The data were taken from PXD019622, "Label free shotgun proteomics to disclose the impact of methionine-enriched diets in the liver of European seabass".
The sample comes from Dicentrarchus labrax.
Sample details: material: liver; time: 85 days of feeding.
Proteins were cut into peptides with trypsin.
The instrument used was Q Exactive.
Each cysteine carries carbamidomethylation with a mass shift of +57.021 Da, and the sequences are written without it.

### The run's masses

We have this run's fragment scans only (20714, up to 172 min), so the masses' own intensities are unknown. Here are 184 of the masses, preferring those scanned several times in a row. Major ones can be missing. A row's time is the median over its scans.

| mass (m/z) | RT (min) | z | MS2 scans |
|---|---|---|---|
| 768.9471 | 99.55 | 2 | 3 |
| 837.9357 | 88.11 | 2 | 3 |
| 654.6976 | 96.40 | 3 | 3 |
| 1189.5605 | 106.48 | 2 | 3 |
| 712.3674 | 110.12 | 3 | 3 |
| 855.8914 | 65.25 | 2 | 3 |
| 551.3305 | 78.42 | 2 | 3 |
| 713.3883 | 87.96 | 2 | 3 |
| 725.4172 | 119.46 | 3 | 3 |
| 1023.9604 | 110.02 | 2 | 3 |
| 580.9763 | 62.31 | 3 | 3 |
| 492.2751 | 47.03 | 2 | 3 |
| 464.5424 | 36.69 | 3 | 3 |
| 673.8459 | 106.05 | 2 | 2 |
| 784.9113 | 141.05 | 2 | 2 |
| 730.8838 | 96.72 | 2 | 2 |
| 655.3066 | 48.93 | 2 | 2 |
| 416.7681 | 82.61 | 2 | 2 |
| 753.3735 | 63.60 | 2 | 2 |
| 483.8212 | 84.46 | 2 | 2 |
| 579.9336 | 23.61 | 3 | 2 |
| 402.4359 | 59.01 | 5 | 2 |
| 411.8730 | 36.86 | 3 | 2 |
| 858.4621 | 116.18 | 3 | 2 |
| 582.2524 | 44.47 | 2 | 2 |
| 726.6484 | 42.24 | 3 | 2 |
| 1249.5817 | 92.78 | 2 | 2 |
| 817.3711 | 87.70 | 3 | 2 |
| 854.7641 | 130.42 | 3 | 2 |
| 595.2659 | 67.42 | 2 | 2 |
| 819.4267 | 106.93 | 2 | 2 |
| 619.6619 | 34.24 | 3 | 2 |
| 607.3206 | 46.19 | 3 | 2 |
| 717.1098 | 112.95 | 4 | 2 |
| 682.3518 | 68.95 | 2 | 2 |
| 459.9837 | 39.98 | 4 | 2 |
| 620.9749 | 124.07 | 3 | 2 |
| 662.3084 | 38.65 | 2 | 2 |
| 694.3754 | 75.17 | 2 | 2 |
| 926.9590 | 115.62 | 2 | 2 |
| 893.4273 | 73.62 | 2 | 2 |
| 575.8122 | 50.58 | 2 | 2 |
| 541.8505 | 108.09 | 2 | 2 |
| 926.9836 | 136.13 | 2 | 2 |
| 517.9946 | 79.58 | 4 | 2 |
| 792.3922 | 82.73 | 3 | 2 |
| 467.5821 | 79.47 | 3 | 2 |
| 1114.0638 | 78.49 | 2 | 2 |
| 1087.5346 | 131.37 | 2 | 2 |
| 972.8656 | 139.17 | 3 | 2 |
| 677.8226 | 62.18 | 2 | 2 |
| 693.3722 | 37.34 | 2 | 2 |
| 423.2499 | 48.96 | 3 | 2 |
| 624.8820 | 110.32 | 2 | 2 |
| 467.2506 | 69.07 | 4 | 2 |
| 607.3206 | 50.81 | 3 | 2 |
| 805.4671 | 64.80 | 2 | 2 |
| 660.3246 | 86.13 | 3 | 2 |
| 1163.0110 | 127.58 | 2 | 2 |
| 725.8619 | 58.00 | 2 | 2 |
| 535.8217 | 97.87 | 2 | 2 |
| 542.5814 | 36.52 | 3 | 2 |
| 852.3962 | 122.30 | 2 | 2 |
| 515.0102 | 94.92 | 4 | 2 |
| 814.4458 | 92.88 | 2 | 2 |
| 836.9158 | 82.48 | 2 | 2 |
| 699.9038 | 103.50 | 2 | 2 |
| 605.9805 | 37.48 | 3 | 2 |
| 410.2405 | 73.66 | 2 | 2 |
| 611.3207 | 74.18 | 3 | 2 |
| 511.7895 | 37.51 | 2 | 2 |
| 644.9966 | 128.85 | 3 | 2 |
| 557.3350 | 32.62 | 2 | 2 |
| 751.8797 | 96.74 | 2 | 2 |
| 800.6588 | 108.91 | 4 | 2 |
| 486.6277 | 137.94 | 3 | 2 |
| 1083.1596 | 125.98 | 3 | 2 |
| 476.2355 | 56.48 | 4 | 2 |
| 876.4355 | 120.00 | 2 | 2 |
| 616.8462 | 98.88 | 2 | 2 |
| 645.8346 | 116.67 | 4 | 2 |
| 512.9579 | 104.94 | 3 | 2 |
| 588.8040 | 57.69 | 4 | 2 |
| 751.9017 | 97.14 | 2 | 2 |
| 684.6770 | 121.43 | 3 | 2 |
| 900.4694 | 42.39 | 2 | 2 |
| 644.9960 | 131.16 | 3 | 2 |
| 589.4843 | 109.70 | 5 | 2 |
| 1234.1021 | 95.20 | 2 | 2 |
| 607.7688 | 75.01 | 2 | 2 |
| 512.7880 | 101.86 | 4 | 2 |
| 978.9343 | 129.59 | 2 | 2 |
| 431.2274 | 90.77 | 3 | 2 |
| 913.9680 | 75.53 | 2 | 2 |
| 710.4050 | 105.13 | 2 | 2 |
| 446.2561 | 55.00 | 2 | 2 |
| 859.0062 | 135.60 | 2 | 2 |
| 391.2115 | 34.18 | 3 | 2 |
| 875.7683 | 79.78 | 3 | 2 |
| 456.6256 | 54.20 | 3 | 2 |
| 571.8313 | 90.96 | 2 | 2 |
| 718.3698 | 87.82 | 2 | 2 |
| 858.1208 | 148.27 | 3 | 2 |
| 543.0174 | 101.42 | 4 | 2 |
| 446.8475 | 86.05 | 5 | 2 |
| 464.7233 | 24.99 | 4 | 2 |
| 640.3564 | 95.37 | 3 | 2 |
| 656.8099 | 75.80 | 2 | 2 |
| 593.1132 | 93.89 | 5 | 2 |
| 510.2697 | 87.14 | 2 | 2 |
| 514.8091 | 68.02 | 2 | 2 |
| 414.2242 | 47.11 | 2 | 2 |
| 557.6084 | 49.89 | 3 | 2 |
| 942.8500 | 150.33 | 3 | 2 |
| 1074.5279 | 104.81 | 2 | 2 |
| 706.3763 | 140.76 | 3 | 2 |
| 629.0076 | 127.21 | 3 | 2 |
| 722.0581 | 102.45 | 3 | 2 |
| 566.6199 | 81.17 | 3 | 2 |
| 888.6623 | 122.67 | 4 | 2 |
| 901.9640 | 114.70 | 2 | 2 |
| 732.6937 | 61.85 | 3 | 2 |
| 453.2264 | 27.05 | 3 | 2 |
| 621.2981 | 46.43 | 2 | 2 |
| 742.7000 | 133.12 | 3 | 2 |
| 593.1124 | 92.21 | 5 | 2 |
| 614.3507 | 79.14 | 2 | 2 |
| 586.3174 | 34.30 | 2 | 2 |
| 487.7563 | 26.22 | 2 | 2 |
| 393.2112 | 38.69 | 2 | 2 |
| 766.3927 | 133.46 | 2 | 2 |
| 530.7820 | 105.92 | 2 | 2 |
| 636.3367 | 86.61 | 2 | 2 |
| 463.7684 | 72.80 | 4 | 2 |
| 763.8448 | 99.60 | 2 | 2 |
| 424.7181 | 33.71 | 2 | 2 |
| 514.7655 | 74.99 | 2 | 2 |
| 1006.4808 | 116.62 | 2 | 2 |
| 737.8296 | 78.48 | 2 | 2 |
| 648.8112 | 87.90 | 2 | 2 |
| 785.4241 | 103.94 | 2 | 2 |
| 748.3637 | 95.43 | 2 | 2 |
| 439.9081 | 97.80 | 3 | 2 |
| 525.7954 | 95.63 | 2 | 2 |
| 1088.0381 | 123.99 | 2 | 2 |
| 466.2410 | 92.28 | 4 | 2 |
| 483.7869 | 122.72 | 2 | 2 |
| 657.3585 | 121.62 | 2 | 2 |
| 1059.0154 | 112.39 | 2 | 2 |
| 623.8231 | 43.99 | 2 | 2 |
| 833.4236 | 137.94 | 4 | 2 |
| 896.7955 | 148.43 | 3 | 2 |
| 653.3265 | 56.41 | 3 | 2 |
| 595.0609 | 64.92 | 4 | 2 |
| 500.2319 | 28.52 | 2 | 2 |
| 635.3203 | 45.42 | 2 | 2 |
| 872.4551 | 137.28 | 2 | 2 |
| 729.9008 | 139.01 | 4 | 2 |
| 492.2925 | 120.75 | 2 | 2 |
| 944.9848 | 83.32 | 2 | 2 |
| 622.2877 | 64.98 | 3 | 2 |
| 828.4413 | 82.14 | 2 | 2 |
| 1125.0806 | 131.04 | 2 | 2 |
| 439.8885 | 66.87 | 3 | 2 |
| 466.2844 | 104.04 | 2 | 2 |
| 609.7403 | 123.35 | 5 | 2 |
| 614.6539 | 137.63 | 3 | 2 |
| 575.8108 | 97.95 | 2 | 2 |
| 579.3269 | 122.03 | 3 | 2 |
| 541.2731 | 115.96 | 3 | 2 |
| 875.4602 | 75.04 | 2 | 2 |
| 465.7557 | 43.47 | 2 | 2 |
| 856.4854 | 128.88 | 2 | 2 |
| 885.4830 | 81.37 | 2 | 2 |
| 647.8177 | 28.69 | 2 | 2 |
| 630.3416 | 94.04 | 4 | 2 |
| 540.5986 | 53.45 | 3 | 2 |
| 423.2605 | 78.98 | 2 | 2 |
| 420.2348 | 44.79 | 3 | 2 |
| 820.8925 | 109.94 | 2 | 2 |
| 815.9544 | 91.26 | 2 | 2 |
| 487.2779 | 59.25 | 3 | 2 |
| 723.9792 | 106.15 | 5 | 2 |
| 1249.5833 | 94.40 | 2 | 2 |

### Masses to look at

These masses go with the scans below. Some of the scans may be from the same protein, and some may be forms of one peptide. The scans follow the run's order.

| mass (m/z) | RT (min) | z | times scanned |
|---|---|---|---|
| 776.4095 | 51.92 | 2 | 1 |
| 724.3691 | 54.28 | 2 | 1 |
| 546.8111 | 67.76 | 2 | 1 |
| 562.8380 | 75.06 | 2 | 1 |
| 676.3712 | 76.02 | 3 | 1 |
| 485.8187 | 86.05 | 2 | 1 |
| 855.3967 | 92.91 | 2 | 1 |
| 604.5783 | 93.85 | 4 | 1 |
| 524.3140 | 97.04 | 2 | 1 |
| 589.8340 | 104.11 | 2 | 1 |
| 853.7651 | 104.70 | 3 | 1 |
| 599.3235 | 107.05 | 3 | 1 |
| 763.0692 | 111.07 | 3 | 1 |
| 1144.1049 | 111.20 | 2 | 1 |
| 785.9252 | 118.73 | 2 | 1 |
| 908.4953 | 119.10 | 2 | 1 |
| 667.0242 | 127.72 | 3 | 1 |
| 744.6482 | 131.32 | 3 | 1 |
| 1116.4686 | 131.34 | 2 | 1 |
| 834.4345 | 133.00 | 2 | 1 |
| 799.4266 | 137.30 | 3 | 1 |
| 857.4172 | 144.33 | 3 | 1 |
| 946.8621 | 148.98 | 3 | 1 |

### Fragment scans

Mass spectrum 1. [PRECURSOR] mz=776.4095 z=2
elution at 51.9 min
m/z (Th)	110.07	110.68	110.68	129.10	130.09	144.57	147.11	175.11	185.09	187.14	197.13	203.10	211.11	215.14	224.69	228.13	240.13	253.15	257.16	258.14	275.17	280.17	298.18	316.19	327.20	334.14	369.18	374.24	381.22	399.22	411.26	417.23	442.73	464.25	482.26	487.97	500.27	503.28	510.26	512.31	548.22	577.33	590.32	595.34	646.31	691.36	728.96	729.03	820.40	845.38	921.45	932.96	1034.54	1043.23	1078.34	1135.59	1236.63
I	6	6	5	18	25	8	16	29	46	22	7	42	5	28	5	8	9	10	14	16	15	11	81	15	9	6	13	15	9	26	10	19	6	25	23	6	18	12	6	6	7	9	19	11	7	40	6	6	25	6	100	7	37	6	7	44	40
What each peak is: 147.11 y1 | 275.17 y2 | 374.24 y3 | 503.28 y4 | 590.32 y5 | 691.36 y6 | 820.40 y7 | 921.45 y8 | 1034.54 y9 | 1135.59 y10 | 1236.63 y11 | 203.10 b2 | 316.19 b3 | 417.23 b4 | 129.10 y1-H2O | 130.09 y1-NH3 | 257.16 y2-H2O | 258.14 y2-NH3 | 185.09 b2-H2O | 298.18 b3-H2O | 399.22 b4-H2O | 500.27 b5-H2O | 175.11 a2 | 187.14 int. TI-CO | 197.13 int. TI-H2O | 215.14 int. TI | 228.13 int. VQ
Call: TTITTITETSEVQK
Match probability: 99%
Other contenders: none close
Source protein: Epiplakin (A0A8P4G257)

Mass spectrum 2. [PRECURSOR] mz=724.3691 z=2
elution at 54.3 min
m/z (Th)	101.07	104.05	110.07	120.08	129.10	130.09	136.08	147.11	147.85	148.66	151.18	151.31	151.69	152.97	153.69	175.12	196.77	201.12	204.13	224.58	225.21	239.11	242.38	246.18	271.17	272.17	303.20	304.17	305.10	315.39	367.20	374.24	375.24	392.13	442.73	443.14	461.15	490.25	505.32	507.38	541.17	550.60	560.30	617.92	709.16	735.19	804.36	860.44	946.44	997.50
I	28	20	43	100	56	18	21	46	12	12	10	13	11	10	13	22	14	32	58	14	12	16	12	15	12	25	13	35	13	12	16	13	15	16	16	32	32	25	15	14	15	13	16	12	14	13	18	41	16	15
What each peak is: 147.11 y1 | 204.13 y2 | 303.20 y3 | 374.24 y4 | 860.44 y9 | 997.50 y10 | 304.17 b3 | 804.36 b7 | 946.44 b9 | 130.09 y1-NH3 | 490.25 y10-H2O(2+) | 129.10 a2 | 239.11 int. HT | 101.07 Imm-Q | 110.07 Imm-H | 120.08 Imm-F
Call: GVFFHTDAAQAVGK
Match probability: 99%
Other contenders: none close
Source protein: Cysteine desulfurase (A0A8P4KBS6)

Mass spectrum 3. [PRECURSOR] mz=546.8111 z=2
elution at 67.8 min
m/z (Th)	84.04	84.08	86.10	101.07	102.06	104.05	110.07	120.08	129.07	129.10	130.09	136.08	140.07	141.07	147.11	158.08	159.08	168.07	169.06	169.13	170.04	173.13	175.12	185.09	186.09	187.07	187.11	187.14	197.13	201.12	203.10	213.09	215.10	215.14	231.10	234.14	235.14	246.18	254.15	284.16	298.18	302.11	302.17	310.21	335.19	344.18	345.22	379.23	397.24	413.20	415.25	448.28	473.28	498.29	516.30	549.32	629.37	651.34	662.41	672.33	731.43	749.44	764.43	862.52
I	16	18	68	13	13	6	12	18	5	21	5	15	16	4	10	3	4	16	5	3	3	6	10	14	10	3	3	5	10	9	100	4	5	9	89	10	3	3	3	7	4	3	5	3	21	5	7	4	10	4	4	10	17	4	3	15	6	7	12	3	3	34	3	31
What each peak is: 147.11 y1 | 234.14 y2 | 335.19 y3 | 448.28 y4 | 549.32 y5 | 662.41 y6 | 749.44 y7 | 862.52 y8 | 231.10 b2 | 344.18 b3 | 129.10 y1-H2O | 130.09 y1-NH3 | 731.43 y7-H2O | 213.09 b2-H2O | 413.20 b4-H2O | 203.10 a2 | 173.13 int. LS-CO | 187.14 int. LT-CO | 197.13 int. LT-H2O | 201.12 int. LS | 215.14 int. LT | 284.16 int. SLT-H2O | 302.17 int. SLT | 415.25 int. LSLT | 84.04 Imm-E-H2O | 84.08 Imm-K-NH3 | 86.10 Imm-L/I | 102.06 Imm-E
Call: TELSLTLTSK
Match probability: 99%
Other contenders: none close
Source protein: IQ motif containing GTPase activating protein 2 (iqgap2, A0A8C4IQQ0)

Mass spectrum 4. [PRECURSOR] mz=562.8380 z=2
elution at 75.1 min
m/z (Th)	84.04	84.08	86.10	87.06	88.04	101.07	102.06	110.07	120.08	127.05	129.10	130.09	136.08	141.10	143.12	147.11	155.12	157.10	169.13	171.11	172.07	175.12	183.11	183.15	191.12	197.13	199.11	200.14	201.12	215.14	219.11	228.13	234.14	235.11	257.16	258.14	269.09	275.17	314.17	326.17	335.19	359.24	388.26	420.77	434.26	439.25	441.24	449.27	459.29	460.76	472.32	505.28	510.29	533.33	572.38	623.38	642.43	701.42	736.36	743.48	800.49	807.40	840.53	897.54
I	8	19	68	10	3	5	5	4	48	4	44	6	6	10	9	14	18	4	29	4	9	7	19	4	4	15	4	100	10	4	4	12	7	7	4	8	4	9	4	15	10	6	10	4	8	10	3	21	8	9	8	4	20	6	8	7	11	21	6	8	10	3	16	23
What each peak is: 147.11 y1 | 275.17 y2 | 388.26 y3 | 459.29 y4 | 572.38 y5 | 701.42 y6 | 800.49 y7 | 897.54 y8 | 449.27 y8(2+) | 228.13 b2 | 129.10 y1-H2O | 130.09 y1-NH3 | 257.16 y2-H2O | 258.14 y2-NH3 | 87.06 a1 | 200.14 a2 | 169.13 int. PV-CO | 197.13 int. PV | 314.17 int. ELA | 326.17 int. PVE | 439.25 int. IPVE | 510.29 int. PVELA | 623.38 int. PVELAI | 84.04 Imm-E-H2O | 84.08 Imm-K-NH3 | 86.10 Imm-L/I | 101.07 Imm-Q | 102.06 Imm-E
Call: NIPVELAIQK
Match probability: 99%
Other contenders: none close
Source protein: Epiplakin (A0A8P4G257)

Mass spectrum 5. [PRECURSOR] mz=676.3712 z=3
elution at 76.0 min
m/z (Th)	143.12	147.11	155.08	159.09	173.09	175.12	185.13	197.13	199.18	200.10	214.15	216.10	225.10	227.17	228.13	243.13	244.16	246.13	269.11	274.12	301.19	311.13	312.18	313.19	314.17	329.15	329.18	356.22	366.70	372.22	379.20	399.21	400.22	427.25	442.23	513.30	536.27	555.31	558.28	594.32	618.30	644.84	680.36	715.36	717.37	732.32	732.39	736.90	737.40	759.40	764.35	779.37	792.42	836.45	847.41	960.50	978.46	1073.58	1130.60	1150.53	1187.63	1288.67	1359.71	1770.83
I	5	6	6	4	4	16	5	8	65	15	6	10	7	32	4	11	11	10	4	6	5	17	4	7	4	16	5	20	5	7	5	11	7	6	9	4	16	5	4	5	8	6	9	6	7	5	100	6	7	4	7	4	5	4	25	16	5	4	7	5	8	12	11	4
What each peak is: 175.12 y1 | 312.18 y2 | 399.21 y3 | 536.27 y4 | 732.39 y6 | 366.70 y6(2+) | 847.41 y7 | 960.50 y8 | 1073.58 y9 | 1130.60 y10 | 1187.63 y11 | 594.32 y11(2+) | 1288.67 y12 | 644.84 y12(2+) | 1359.71 y13 | 680.36 y13(2+) | 736.90 y14(2+) | 836.45 y16(2+) | 227.17 b2 | 356.22 b3 | 427.25 b4 | 555.31 b5 | 715.36 y6-NH3 | 792.42 y15-NH3(2+) | 199.18 a2 | 155.08 int. AT-H2O | 173.09 int. AT | 185.13 int. IA | 197.13 int. PV | 200.10 int. AQ | 216.10 int. TGG | 225.10 int. HS | 228.13 int. GGI | 243.13 int. LE | 311.13 int. EAQ-H2O | 313.19 int. AQI | 314.17 int. LEA | 329.15 int. EAQ | 329.18 int. TGGI | 442.23 int. LEAQ | 558.28 int. PVHSH | 737.40 y14(2+) M+1
Call: LLEAQIATGGIIDPVHSHR
Match probability: 99%
Other contenders: none close
Source protein: Epiplakin (A0A8P4G257)

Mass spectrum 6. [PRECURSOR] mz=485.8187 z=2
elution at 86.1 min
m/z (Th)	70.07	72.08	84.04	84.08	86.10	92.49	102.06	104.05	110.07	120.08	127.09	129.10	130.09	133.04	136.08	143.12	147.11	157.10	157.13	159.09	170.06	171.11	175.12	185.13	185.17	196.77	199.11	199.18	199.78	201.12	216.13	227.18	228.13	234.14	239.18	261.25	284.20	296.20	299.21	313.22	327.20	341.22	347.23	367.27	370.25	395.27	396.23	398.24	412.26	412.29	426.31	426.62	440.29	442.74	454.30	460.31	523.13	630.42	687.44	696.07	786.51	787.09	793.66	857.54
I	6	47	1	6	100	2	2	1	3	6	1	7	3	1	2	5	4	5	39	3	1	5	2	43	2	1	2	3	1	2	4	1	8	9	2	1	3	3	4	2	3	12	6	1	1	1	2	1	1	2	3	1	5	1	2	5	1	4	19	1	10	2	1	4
What each peak is: 147.11 y1 | 234.14 y2 | 347.23 y3 | 460.31 y4 | 630.42 y6 | 687.44 y7 | 786.51 y8 | 857.54 y9 | 185.13 b2 | 284.20 b3 | 341.22 b4 | 398.24 b5 | 129.10 y1-H2O | 130.09 y1-NH3 | 216.13 y2-H2O | 157.13 a2 | 313.22 a4 | 370.25 a5 | 143.12 int. AV-CO | 157.10 int. VG | 171.11 int. AV | 199.18 int. IL-CO | 201.12 int. IS | 227.18 int. IL | 228.13 int. AVG | 327.20 int. VGGI | 72.08 Imm-V | 84.08 Imm-K-NH3 | 86.10 Imm-L/I
Call: LAVGGILISK
Match probability: 99%
Other contenders: none close
Source protein: Sex hormone-binding globulin (shbg, Q5MNV9)

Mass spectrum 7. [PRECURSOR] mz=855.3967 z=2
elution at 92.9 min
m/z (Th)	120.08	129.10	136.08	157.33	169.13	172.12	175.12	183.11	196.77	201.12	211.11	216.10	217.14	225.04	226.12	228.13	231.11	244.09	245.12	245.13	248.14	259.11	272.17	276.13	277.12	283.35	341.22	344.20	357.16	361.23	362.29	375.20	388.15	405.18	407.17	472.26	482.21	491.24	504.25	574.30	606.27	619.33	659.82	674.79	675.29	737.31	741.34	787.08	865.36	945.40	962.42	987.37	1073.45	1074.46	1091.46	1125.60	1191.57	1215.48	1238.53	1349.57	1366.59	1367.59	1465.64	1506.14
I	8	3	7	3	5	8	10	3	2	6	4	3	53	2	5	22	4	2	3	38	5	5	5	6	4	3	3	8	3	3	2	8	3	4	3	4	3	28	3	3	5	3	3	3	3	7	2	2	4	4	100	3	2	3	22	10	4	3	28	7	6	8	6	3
What each peak is: 175.12 y1 | 491.24 y4 | 606.27 y5 | 737.31 y6 | 865.36 y7 | 962.42 y8 | 1091.46 y9 | 1238.53 y10 | 1366.59 y11 | 1465.64 y12 | 245.13 b2 | 344.20 b3 | 472.26 b4 | 619.33 b5 | 945.40 y8-NH3 | 1073.45 y9-H2O | 1349.57 y11-NH3 | 674.79 y11-H2O(2+) | 217.14 a2 | 226.12 int. PQ | 228.13 int. VQ | 248.14 int. QF-CO | 259.11 int. FE-H2O | 276.13 int. QF | 277.12 int. FE | 341.22 int. IVQ | 357.16 int. PQM | 375.20 int. VQF | 405.18 int. QFE | 504.25 int. VQFE | 120.08 Imm-F | 675.29 y11-H2O(2+) M+1 | 1074.46 y9-H2O M+1 | 1367.59 y11 M+1
Call: MIVQFEPQMDGCVR
Match probability: 99%
Other contenders: none close
Source protein: Sex hormone-binding globulin (shbg, Q5MNV9)

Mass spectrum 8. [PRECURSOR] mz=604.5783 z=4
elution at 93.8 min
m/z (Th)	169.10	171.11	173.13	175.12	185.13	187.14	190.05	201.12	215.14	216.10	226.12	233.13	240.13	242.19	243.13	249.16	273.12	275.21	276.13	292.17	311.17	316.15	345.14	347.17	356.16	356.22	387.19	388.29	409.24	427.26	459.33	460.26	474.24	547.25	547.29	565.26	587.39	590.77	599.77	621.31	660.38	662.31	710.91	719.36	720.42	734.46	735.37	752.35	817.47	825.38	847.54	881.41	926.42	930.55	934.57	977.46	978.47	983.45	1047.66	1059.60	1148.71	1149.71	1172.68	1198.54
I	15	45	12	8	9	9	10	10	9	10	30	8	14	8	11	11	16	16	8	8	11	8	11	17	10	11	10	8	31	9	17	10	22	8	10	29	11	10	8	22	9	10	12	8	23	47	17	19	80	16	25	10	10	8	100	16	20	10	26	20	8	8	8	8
What each peak is: 275.21 y2 | 388.29 y3 | 459.33 y4 | 587.39 y5 | 734.46 y6 | 847.54 y7 | 934.57 y8 | 1047.66 y9 | 1148.71 y10 | 710.91 y13(2+) | 171.11 b2 | 735.37 b7 | 311.17 b4-H2O | 978.47 b9-NH3 | 273.12 int. TGN | 347.17 int. FQA | 460.26 int. LFQA | 1149.71 y10 M+1
Call: AVTGYKDPYTGNTISLFQALKK
Match probability: 99%
Other contenders: none close
Source protein: Epiplakin (A0A8P4G257)

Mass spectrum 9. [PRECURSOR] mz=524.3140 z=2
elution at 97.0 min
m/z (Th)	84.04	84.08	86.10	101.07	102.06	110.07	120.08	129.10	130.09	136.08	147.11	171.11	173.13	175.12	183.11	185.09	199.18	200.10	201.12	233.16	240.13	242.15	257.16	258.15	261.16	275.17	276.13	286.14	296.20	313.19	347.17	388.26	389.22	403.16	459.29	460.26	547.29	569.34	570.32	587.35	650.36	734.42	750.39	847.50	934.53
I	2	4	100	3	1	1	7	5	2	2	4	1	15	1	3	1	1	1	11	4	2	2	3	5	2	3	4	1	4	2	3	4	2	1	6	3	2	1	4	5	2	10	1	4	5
What each peak is: 147.11 y1 | 275.17 y2 | 388.26 y3 | 459.29 y4 | 587.35 y5 | 734.42 y6 | 847.50 y7 | 934.53 y8 | 201.12 b2 | 129.10 y1-H2O | 130.09 y1-NH3 | 257.16 y2-H2O | 258.15 y2-NH3 | 570.32 y5-NH3 | 183.11 b2-H2O | 296.20 b3-H2O | 173.13 a2 | 200.10 int. QA | 233.16 int. LF-CO | 242.15 int. LQ | 261.16 int. LF | 276.13 int. FQ | 313.19 int. QAL | 347.17 int. FQA | 389.22 int. LFQ | 460.26 int. LFQA | 84.04 Imm-Q-NH3 | 84.08 Imm-K-NH3 | 86.10 Imm-L/I | 101.07 Imm-Q | 120.08 Imm-F
Call: ISLFQALQK
Match probability: 99%
Other contenders: none close
Source protein: Epiplakin (A0A8P4G257)

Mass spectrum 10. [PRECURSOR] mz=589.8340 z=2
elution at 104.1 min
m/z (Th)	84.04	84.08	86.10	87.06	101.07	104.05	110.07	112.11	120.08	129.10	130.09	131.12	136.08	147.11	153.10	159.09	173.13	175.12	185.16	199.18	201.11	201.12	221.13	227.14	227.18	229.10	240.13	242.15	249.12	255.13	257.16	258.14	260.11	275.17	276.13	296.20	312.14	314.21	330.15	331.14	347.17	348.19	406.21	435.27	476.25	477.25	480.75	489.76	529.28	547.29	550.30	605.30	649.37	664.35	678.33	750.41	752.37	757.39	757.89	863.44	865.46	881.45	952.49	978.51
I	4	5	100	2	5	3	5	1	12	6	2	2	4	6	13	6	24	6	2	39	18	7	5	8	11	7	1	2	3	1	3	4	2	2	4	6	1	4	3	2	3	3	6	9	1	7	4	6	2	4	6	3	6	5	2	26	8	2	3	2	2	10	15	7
What each peak is: 147.11 y1 | 275.17 y2 | 406.21 y3 | 477.25 y4 | 605.30 y5 | 752.37 y6 | 865.46 y7 | 952.49 y8 | 227.18 b2 | 314.21 b3 | 129.10 y1-H2O | 130.09 y1-NH3 | 257.16 y2-H2O | 258.14 y2-NH3 | 296.20 b3-H2O | 199.18 a2 | 173.13 int. IS-CO | 201.12 int. IS | 260.11 int. MQ | 276.13 int. FQ | 331.14 int. QAM | 347.17 int. FQA | 348.19 int. SLF | 476.25 int. SLFQ | 84.04 Imm-Q-NH3 | 84.08 Imm-K-NH3 | 86.10 Imm-L/I | 101.07 Imm-Q | 104.05 Imm-M | 120.08 Imm-F
Call: IISLFQAMQK
Match probability: 99%
Other contenders: none close
Source protein: Epiplakin (A0A8P4G257)

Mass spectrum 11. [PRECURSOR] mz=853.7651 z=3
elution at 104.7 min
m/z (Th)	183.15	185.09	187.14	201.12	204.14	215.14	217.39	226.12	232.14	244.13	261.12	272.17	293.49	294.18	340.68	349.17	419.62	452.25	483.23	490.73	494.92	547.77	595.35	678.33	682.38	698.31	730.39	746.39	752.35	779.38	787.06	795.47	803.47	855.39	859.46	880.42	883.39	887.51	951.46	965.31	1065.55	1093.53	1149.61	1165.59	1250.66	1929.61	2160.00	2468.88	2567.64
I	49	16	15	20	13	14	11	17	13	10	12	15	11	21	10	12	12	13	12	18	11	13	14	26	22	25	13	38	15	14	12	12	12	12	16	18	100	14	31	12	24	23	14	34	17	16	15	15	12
What each peak is: 349.17 y3 | 678.33 y6 | 779.38 y7 | 880.42 y8 | 951.46 y9 | 1165.59 y11 | 698.31 b6 | 883.39 b8 | 490.73 b9(2+) | 1093.53 b10 | 855.39 a8
Call: MQMHGIGQPITTVTLATTTLDKDS
Match probability: 90%
Other contenders: none close
Source protein: GA-binding protein alpha chain (A0A8C4EBC7)

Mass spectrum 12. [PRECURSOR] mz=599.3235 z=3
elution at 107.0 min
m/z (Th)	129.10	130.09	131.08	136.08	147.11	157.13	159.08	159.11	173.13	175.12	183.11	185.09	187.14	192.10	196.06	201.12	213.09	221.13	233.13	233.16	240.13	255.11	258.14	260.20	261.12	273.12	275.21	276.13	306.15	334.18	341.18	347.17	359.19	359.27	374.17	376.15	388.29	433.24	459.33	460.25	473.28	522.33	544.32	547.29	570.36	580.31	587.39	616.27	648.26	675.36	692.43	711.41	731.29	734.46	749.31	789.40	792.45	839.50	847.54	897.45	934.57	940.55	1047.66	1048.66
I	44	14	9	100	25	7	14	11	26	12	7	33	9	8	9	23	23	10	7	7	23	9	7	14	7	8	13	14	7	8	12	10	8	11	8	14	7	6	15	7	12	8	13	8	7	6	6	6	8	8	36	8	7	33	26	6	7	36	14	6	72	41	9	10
Against scan 8, the neutral mass is about 619.34 Da lighter. Recurring here: scan 8's y2, y3, y4, y5, y6, y7, y8 and y9.
What each peak is: 147.11 y1 | 275.21 y2 | 388.29 y3 | 459.33 y4 | 587.39 y5 | 734.46 y6 | 847.54 y7 | 934.57 y8 | 1047.66 y9 | 792.45 y14(2+) | 213.09 b2 | 376.15 b3 | 648.26 b6 | 749.31 b7 | 129.10 y1-H2O | 130.09 y1-NH3 | 570.36 y5-NH3 | 731.29 b7-H2O | 185.09 a2 | 131.08 int. TG-CO | 159.08 int. TG | 173.13 int. IS-CO | 183.11 int. IS-H2O | 201.12 int. IS | 233.13 int. PY-CO | 255.11 int. TGN-H2O | 261.12 int. PY | 273.12 int. TGN | 276.13 int. FQ | 347.17 int. FQA | 374.17 int. TGNT | 460.25 int. LFQA | 136.08 Imm-Y | 1048.66 y9 M+1
Call: DPYTGNTISLFQALKK
Match probability: 99%
Other contenders: none close
Source protein: Epiplakin (A0A8P4G257)

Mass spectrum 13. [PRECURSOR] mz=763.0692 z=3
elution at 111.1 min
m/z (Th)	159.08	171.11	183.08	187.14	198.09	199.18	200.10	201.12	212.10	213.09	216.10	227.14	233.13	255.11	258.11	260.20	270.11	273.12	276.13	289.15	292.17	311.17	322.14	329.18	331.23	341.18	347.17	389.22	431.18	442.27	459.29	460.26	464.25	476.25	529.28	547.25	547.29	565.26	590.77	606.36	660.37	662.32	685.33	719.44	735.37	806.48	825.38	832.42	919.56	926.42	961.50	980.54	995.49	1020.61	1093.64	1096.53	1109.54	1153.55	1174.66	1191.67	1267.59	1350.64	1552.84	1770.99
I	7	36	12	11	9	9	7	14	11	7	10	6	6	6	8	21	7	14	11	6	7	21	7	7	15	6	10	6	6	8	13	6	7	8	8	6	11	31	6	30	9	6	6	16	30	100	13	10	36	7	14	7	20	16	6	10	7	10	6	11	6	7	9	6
Against scan 8, this peptide measures about 128.10 Da lighter. The peaks in common include that scan's b2 and b7. Moved by the same mass: that scan's y3 to 260.20 (y2 here), y4 to 331.23 (y3 here), y5 to 459.29 (y4 here), y6 to 606.36 (y5 here), y7 to 719.44 (y6 here).
What each peak is: 260.20 y2 | 331.23 y3 | 459.29 y4 | 606.36 y5 | 719.44 y6 | 806.48 y7 | 919.56 y8 | 1020.61 y9 | 1191.67 y11 | 1552.84 y14 | 171.11 b2 | 329.18 b4 | 735.37 b7 | 832.42 b8 | 995.49 b9 | 1096.53 b10 | 1153.55 b11 | 1267.59 b12 | 442.27 y4-NH3 | 311.17 b4-H2O | 1350.64 b13-H2O | 159.08 int. TG | 198.09 int. NT-H2O | 200.10 int. QA | 201.12 int. VT | 213.09 int. DP | 216.10 int. NT | 255.11 int. TGN-H2O | 273.12 int. TGN | 276.13 int. FQ | 292.17 int. YK | 322.14 int. TGY | 341.18 int. KDP | 347.17 int. FQA | 389.22 int. LFQ | 460.26 int. LFQA | 476.25 int. SLFQ
Call: AVTGYKDPYTGNTISLFQALK
Match probability: 99%
Other contenders: none close
Source protein: Epiplakin (A0A8P4G257)

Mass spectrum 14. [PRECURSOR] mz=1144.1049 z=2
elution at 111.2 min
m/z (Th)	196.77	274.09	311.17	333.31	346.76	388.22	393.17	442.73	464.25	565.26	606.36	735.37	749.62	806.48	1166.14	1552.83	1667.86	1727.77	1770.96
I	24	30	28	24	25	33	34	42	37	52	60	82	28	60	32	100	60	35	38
The same neutral mass as scan 13, in a different charge state and at about the same time. Recurring here: scan 13's b7, y5, y7 and y14.
What each peak is: 606.36 y5 | 806.48 y7 | 1552.83 y14 | 1667.86 y15 | 735.37 b7 | 311.17 b4-H2O
Call: AVTGYKDPYTGNTISLFQALK
Match probability: 60%
Other contenders: none close
Source protein: Epiplakin (A0A8P4G257), if the peptide is right

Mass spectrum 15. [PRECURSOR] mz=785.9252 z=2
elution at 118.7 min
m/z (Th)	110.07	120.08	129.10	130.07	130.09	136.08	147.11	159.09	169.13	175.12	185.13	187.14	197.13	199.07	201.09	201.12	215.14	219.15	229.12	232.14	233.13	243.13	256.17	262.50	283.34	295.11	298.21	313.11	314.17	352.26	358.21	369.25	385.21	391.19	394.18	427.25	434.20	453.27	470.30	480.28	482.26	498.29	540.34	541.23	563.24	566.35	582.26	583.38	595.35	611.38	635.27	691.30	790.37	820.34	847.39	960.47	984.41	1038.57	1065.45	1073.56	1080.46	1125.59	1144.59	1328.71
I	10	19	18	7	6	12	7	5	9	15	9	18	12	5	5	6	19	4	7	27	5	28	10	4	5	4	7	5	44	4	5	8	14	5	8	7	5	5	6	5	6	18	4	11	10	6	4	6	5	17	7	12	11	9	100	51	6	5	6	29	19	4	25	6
What each peak is: 175.12 y1 | 232.14 y2 | 434.20 y4 | 563.24 y5 | 691.30 y6 | 790.37 y7 | 847.39 y8 | 960.47 y9 | 1073.56 y10 | 1144.59 y11 | 1328.71 y13 | 243.13 b2 | 314.17 b3 | 427.25 b4 | 498.29 b5 | 611.38 b6 | 480.28 b5-H2O | 215.14 a2 | 470.30 a5 | 583.38 a6 | 185.13 int. AL | 201.09 int. EA | 256.17 int. ALA | 298.21 int. LAL | 369.25 int. ALAL | 385.21 int. EALA
Call: LEALALLGVQESN(+0.98)GR
Match probability: 98%
Other contenders: none close
Source protein: IQ motif containing GTPase activating protein 2 (iqgap2, A0A8C4IQQ0)

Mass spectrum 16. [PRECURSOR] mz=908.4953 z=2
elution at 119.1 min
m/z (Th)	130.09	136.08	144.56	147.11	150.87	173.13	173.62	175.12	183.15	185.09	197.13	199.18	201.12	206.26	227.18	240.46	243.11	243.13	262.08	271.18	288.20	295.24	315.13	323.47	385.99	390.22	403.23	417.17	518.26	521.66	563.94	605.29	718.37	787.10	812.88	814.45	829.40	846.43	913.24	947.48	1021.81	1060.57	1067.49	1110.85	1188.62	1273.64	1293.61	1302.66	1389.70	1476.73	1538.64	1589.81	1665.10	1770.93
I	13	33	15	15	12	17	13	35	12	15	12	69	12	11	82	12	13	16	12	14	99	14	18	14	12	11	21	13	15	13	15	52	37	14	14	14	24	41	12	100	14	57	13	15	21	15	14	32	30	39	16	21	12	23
What each peak is: 175.12 y1 | 288.20 y2 | 403.23 y3 | 518.26 y4 | 605.29 y5 | 718.37 y6 | 846.43 y7 | 947.48 y8 | 1060.57 y9 | 1188.62 y10 | 1302.66 y11 | 1389.70 y12 | 1476.73 y13 | 1589.81 y14 | 227.18 b2 | 271.18 y2-NH3 | 829.40 y7-NH3 | 199.18 a2 | 173.13 int. LS-CO | 201.12 int. LS | 243.11 int. NQ | 417.17 int. SSNQ
Call: LLLSSNQLTQLSDDIR
Match probability: 99%
Other contenders: none close
Source protein: Leucine-rich repeat protein SHOC-2 (lrrc40, A0A8P4G149)

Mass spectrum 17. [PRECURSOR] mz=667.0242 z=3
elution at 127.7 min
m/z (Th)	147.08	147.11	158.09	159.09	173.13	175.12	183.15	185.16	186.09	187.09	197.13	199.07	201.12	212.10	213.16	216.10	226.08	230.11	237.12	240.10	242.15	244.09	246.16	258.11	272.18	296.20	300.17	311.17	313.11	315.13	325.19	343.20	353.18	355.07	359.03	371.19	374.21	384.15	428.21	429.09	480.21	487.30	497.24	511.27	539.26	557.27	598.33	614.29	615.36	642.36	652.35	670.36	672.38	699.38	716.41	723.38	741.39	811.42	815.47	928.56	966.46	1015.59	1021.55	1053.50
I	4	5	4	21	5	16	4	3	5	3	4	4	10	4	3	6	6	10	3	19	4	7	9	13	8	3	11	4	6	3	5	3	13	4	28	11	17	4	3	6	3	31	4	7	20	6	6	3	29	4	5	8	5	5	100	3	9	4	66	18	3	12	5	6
What each peak is: 175.12 y1 | 246.16 y2 | 374.21 y3 | 487.30 y4 | 615.36 y5 | 716.41 y6 | 815.47 y7 | 928.56 y8 | 1015.59 y9 | 258.11 b2 | 371.19 b3 | 557.27 b4 | 670.36 b5 | 741.39 b6 | 158.09 y1-NH3 | 598.33 y5-NH3 | 699.38 y6-NH3 | 240.10 b2-H2O | 353.18 b3-H2O | 539.26 b4-H2O | 652.35 b5-H2O | 723.38 b6-H2O | 966.46 b8-H2O | 1053.50 b9-H2O | 230.11 a2 | 343.20 a3 | 642.36 a5 | 173.13 int. SL-CO | 185.16 int. LV-CO | 186.09 int. AN | 201.12 int. SL | 213.16 int. LV | 216.10 int. NE-CO | 226.08 int. NE-H2O | 242.15 int. QL | 244.09 int. NE | 272.18 int. LW-CO | 300.17 int. LW | 315.13 int. ANE | 428.21 int. LANE | 159.09 Imm-W
Call: EQLWLANESLVTQLQAR
Match probability: 99%
Other contenders: none close
Source protein: IQ motif containing GTPase activating protein 2 (iqgap2, A0A8C4IQQ0)

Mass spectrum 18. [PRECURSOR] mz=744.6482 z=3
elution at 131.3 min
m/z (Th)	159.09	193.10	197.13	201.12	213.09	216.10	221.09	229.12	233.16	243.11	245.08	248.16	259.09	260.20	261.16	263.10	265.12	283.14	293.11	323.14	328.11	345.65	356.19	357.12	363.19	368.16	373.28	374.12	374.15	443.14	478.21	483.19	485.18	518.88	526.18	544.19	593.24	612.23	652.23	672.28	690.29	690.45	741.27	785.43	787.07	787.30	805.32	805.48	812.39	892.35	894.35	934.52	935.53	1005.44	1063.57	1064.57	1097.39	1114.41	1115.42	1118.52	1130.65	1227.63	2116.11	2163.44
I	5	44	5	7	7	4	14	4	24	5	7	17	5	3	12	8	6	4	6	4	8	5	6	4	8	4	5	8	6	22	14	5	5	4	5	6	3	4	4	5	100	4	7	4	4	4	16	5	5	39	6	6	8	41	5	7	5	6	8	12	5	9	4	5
What each peak is: 248.16 y2 | 363.19 y3 | 478.21 y4 | 593.24 y5 | 690.29 y6 | 345.65 y6(2+) | 805.32 y7 | 892.35 y8 | 1005.44 y9 | 1118.52 y10 | 221.09 b2 | 368.16 b3 | 483.19 b4 | 612.23 b5 | 741.27 b6 | 1114.41 b9 | 672.28 y6-H2O | 1097.39 b9-NH3 | 193.10 a2 | 201.12 int. LS | 213.09 int. DP | 243.11 int. NQ | 245.08 int. DE | 259.09 int. EE | 263.10 int. FD | 328.11 int. DPD | 356.19 int. NQI | 374.12 int. DEE | 374.15 int. MNQ | 443.14 int. DPDD | 544.19 int. PDDDT | 1115.42 b9 M+1
Call: GYFDEEMNQILSDPDDDTK
Match probability: 99%
Other contenders: none close
Source protein: Epiplakin (A0A8P4G257)

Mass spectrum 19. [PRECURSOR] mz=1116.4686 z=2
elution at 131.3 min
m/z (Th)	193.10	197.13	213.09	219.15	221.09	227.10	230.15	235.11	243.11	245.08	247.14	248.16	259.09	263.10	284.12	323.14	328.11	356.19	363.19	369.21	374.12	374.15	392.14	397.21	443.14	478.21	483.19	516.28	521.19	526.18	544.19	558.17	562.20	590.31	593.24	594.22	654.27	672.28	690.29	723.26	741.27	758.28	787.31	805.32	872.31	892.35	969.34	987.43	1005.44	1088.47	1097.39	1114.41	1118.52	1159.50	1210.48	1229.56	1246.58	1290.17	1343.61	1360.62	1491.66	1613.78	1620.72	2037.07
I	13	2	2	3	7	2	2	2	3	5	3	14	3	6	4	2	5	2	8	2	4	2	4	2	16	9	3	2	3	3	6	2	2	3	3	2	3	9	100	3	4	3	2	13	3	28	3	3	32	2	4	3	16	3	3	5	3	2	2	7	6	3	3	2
The same neutral mass as scan 18, in a different charge state and at about the same time. Recurring here: that scan's y3, y4, y5, y6, y7, y8, y9 and y10.
What each peak is: 248.16 y2 | 363.19 y3 | 478.21 y4 | 593.24 y5 | 690.29 y6 | 805.32 y7 | 892.35 y8 | 1005.44 y9 | 1118.52 y10 | 1246.58 y11 | 1360.62 y12 | 1491.66 y13 | 1620.72 y14 | 221.09 b2 | 483.19 b4 | 741.27 b6 | 872.31 b7 | 1114.41 b9 | 230.15 y2-H2O | 672.28 y6-H2O | 787.31 y7-H2O | 987.43 y9-H2O | 1229.56 y11-NH3 | 594.22 b5-H2O | 723.26 b6-H2O | 969.34 b8-NH3 | 1097.39 b9-NH3 | 1210.48 b10-NH3 | 193.10 a2 | 213.09 int. DP | 235.11 int. FD-CO | 243.11 int. NQ | 245.08 int. DE | 259.09 int. EE | 263.10 int. FD | 328.11 int. DPD | 356.19 int. NQI | 374.12 int. DEE | 374.15 int. MNQ | 392.14 int. FDE | 443.14 int. DPDD | 521.19 int. FDEE | 544.19 int. PDDDT
Call: GYFDEEMNQILSDPDDDTK
Match probability: 99%
Other contenders: none close
Source protein: Epiplakin (A0A8P4G257)

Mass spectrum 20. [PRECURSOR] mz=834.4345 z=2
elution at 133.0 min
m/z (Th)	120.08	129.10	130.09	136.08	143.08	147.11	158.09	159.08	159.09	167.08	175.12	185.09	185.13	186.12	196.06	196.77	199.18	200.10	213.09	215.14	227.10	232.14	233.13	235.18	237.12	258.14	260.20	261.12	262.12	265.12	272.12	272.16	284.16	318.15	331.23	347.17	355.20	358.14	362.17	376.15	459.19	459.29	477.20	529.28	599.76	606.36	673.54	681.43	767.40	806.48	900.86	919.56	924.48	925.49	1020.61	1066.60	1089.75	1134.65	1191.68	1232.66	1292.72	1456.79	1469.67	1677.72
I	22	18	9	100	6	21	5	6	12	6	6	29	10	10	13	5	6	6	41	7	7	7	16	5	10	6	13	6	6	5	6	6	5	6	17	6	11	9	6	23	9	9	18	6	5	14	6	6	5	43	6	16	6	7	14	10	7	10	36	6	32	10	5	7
Relative to scan 12, the neutral mass is about 128.09 Da lighter. Recurring here: scan 12's b2, b3 and y1. Moved by the same mass: that scan's y3 to 260.20 (y2 here), y4 to 331.23 (y3 here), y5 to 459.29 (y4 here), y6 to 606.36 (y5 here), y8 to 806.48 (y7 here).
What each peak is: 147.11 y1 | 260.20 y2 | 331.23 y3 | 459.29 y4 | 606.36 y5 | 806.48 y7 | 919.56 y8 | 1020.61 y9 | 1134.65 y10 | 1191.68 y11 | 1292.72 y12 | 213.09 b2 | 376.15 b3 | 477.20 b4 | 129.10 y1-H2O | 130.09 y1-NH3 | 358.14 b3-H2O | 459.19 b4-H2O | 185.09 a2 | 159.08 int. TG | 185.13 int. AL | 200.10 int. QA | 215.14 int. TI | 233.13 int. PY-CO | 237.12 int. YT-CO | 261.12 int. PY | 265.12 int. YT | 347.17 int. FQA | 362.17 int. PYT | 120.08 Imm-F | 136.08 Imm-Y
Call: DPYTGNTISLFQALK
Match probability: 99%
Other contenders: none close
Source protein: Epiplakin (A0A8P4G257)

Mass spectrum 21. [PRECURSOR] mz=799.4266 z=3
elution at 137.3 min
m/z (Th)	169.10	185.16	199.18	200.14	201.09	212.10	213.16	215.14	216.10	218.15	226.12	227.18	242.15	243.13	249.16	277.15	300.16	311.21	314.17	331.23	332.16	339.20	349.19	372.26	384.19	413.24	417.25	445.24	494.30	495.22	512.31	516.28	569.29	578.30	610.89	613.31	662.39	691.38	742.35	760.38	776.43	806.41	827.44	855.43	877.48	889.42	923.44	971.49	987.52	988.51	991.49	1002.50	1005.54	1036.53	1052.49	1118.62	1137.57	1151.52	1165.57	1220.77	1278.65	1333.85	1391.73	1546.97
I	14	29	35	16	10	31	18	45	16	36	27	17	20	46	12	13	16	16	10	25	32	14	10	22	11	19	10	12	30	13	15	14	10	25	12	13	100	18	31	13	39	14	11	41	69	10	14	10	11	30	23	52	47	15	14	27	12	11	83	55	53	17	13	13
What each peak is: 218.15 y2 | 331.23 y3 | 494.30 y4 | 662.39 y6 | 776.43 y7 | 877.48 y8 | 1005.54 y9 | 1118.62 y10 | 243.13 b2 | 314.17 b3 | 742.35 b6 | 855.43 b7 | 1002.50 b8 | 1165.57 b9 | 1278.65 b10 | 1391.73 b11 | 200.14 y2-H2O | 987.52 y9-H2O | 988.51 y9-NH3 | 215.14 a2 | 827.44 a7 | 1137.57 a9 | 169.10 int. PA | 199.18 int. LL-CO | 201.09 int. EA | 212.10 int. NP | 216.10 int. TN | 227.18 int. LL | 242.15 int. LQ | 249.16 int. YL-CO | 277.15 int. YL | 332.16 int. PAY | 384.19 int. TNPA | 445.24 int. PAYL | 516.28 int. PAYLA
Call: LEAYQHLFYLLQTNPAYLAK
Match probability: 99%
Other contenders: none close
Source protein: IQ motif containing GTPase activating protein 2 (iqgap2, A0A8C4IQQ0)
Likely also present: IVAEVLEQNNLPGAICSMTCGGADIGTAMAK [z=4] - 213.16 b2 | 349.19 y3 | 413.24 b4 | 512.31 b5 | 578.30 y6 | 691.38 y7 | 806.41 y8 | 991.49 y11 | 1151.52 y12

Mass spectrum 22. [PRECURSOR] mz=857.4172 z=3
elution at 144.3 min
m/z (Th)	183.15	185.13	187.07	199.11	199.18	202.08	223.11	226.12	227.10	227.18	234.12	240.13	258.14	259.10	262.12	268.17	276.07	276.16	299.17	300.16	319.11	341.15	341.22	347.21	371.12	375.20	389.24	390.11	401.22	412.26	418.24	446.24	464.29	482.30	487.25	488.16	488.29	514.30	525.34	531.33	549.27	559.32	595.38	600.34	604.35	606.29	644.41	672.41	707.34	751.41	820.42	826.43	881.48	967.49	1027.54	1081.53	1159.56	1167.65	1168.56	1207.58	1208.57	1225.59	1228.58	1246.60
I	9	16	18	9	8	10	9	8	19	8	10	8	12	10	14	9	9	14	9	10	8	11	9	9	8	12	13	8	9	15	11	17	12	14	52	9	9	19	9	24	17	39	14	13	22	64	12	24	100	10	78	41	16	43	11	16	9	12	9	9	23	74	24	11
What each peak is: 276.16 y2 | 389.24 y3 | 549.27 y4 | 606.29 y5 | 707.34 y6 | 820.42 y7 | 967.49 y8 | 1081.53 y9 | 1168.56 y10 | 1225.59 y11 | 185.13 b2 | 446.24 b5 | 559.32 b6 | 672.41 b7 | 1159.56 b12 | 1246.60 b13 | 258.14 y2-H2O | 1207.58 y11-H2O | 1208.57 y11-NH3 | 1228.58 b13-H2O | 418.24 a5 | 531.33 a6 | 644.41 a7 | 187.07 int. GE | 199.18 int. LL-CO | 202.08 int. SN | 227.18 int. LL | 234.12 int. NF-CO | 259.10 int. GSN | 262.12 int. NF | 300.16 int. LGE | 319.11 int. TGC | 341.22 int. GGLL | 375.20 int. NFL
Call: LAFGGLLGEGEDSVGSNFLTGCLEK
Match probability: 99%
Other contenders: none close
Source protein: Sex hormone-binding globulin (shbg, Q5MNV9)

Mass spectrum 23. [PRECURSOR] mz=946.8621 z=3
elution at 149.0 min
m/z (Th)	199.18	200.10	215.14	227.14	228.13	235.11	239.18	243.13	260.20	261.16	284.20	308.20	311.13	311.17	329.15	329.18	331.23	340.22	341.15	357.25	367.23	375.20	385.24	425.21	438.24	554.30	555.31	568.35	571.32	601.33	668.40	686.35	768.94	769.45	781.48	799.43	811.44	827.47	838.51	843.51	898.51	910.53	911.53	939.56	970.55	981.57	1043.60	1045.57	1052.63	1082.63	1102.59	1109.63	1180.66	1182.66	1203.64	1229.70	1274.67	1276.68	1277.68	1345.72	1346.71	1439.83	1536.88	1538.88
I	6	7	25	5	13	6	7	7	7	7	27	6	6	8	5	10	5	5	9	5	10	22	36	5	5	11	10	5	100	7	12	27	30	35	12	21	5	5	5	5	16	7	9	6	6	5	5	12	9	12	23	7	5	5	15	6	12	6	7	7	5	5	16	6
What each peak is: 261.16 y2 | 375.20 y3 | 571.32 y5 | 686.35 y6 | 799.43 y7 | 898.51 y8 | 1045.57 y9 | 1102.59 y10 | 1203.64 y11 | 1274.67 y12 | 1345.72 y13 | 284.20 b3 | 385.24 b4 | 939.56 b10 | 1052.63 b11 | 554.30 y5-NH3 | 367.23 b4-H2O | 357.25 a4 | 200.10 int. AQ | 215.14 int. LT | 243.13 int. LE | 311.13 int. EAQ-H2O | 311.17 int. PVN | 329.15 int. EAQ | 425.21 int. PVNN | 555.31 int. PGTSLV
Call: GLLTPGTSLVLLEAQAATGFVIDPVNNK
Match probability: 99%
Other contenders: none close
Source protein: Epiplakin (A0A8P4G257)

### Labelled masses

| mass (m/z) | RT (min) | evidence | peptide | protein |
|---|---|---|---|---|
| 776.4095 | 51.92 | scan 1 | TTITTITETSEVQK | Epiplakin (A0A8P4G257) |
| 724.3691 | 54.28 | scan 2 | GVFFHTDAAQAVGK | Cysteine desulfurase (A0A8P4KBS6) |
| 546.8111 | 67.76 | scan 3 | TELSLTLTSK | iqgap2 |
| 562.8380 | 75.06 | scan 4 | NIPVELAIQK | Epiplakin (A0A8P4G257) |
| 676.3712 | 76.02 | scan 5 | LLEAQIATGGIIDPVHSHR | Epiplakin (A0A8P4G257) |
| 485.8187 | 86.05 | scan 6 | LAVGGILISK | shbg |
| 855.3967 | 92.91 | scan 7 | MIVQFEPQMDGCVR | shbg |
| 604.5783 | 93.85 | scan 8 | AVTGYKDPYTGNTISLFQALKK | Epiplakin (A0A8P4G257) |
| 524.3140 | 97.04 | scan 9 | ISLFQALQK | Epiplakin (A0A8P4G257) |
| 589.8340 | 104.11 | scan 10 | IISLFQAMQK | Epiplakin (A0A8P4G257) |
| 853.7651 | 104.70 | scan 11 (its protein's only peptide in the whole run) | MQMHGIGQPITTVTLATTTLDKDS | GA-binding protein alpha chain (A0A8C4EBC7) (rests on one peptide) |
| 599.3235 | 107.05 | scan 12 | DPYTGNTISLFQALKK | Epiplakin (A0A8P4G257) |
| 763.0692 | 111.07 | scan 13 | AVTGYKDPYTGNTISLFQALK | Epiplakin (A0A8P4G257) |
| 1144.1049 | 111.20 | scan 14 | AVTGYKDPYTGNTISLFQALK (uncertain) | Epiplakin (A0A8P4G257), if the peptide is right |
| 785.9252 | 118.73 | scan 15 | LEALALLGVQESN(+0.98)GR | iqgap2 |
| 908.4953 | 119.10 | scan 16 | LLLSSNQLTQLSDDIR | lrrc40 |
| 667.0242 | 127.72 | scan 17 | EQLWLANESLVTQLQAR | iqgap2 |
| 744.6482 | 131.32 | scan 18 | GYFDEEMNQILSDPDDDTK | Epiplakin (A0A8P4G257) |
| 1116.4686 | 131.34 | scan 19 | GYFDEEMNQILSDPDDDTK | Epiplakin (A0A8P4G257) |
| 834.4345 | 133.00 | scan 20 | DPYTGNTISLFQALK | Epiplakin (A0A8P4G257) |
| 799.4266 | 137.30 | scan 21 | LEAYQHLFYLLQTNPAYLAK | iqgap2 |
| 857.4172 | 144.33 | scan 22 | LAFGGLLGEGEDSVGSNFLTGCLEK | shbg |
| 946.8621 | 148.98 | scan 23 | GLLTPGTSLVLLEAQAATGFVIDPVNNK | Epiplakin (A0A8P4G257) |

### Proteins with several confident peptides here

- Scans 1, 4, 5, 8, 9, 10, 12, 13, 18, 19, 20 and 23: 11 peptides of Epiplakin (A0A8P4G257). These scans cover residues 142-151, 669-678, 996-1004, 1713-1740, 1799-1817, 1827-1845, 2093-2106 and 2591-2612 of its 3775 residues. Scan 14 may belong here too.
- Scans 3, 15, 17 and 21: 4 peptides of IQ motif containing GTPase activating protein 2 (iqgap2, A0A8C4IQQ0). These scans cover residues 328-342, 747-763, 976-995 and 1366-1375 of its 1664 residues.
- Scans 6, 7 and 22: 3 peptides of Sex hormone-binding globulin (shbg, Q5MNV9). These scans cover residues 169-178, 181-194 and 344-368 of its 396 residues.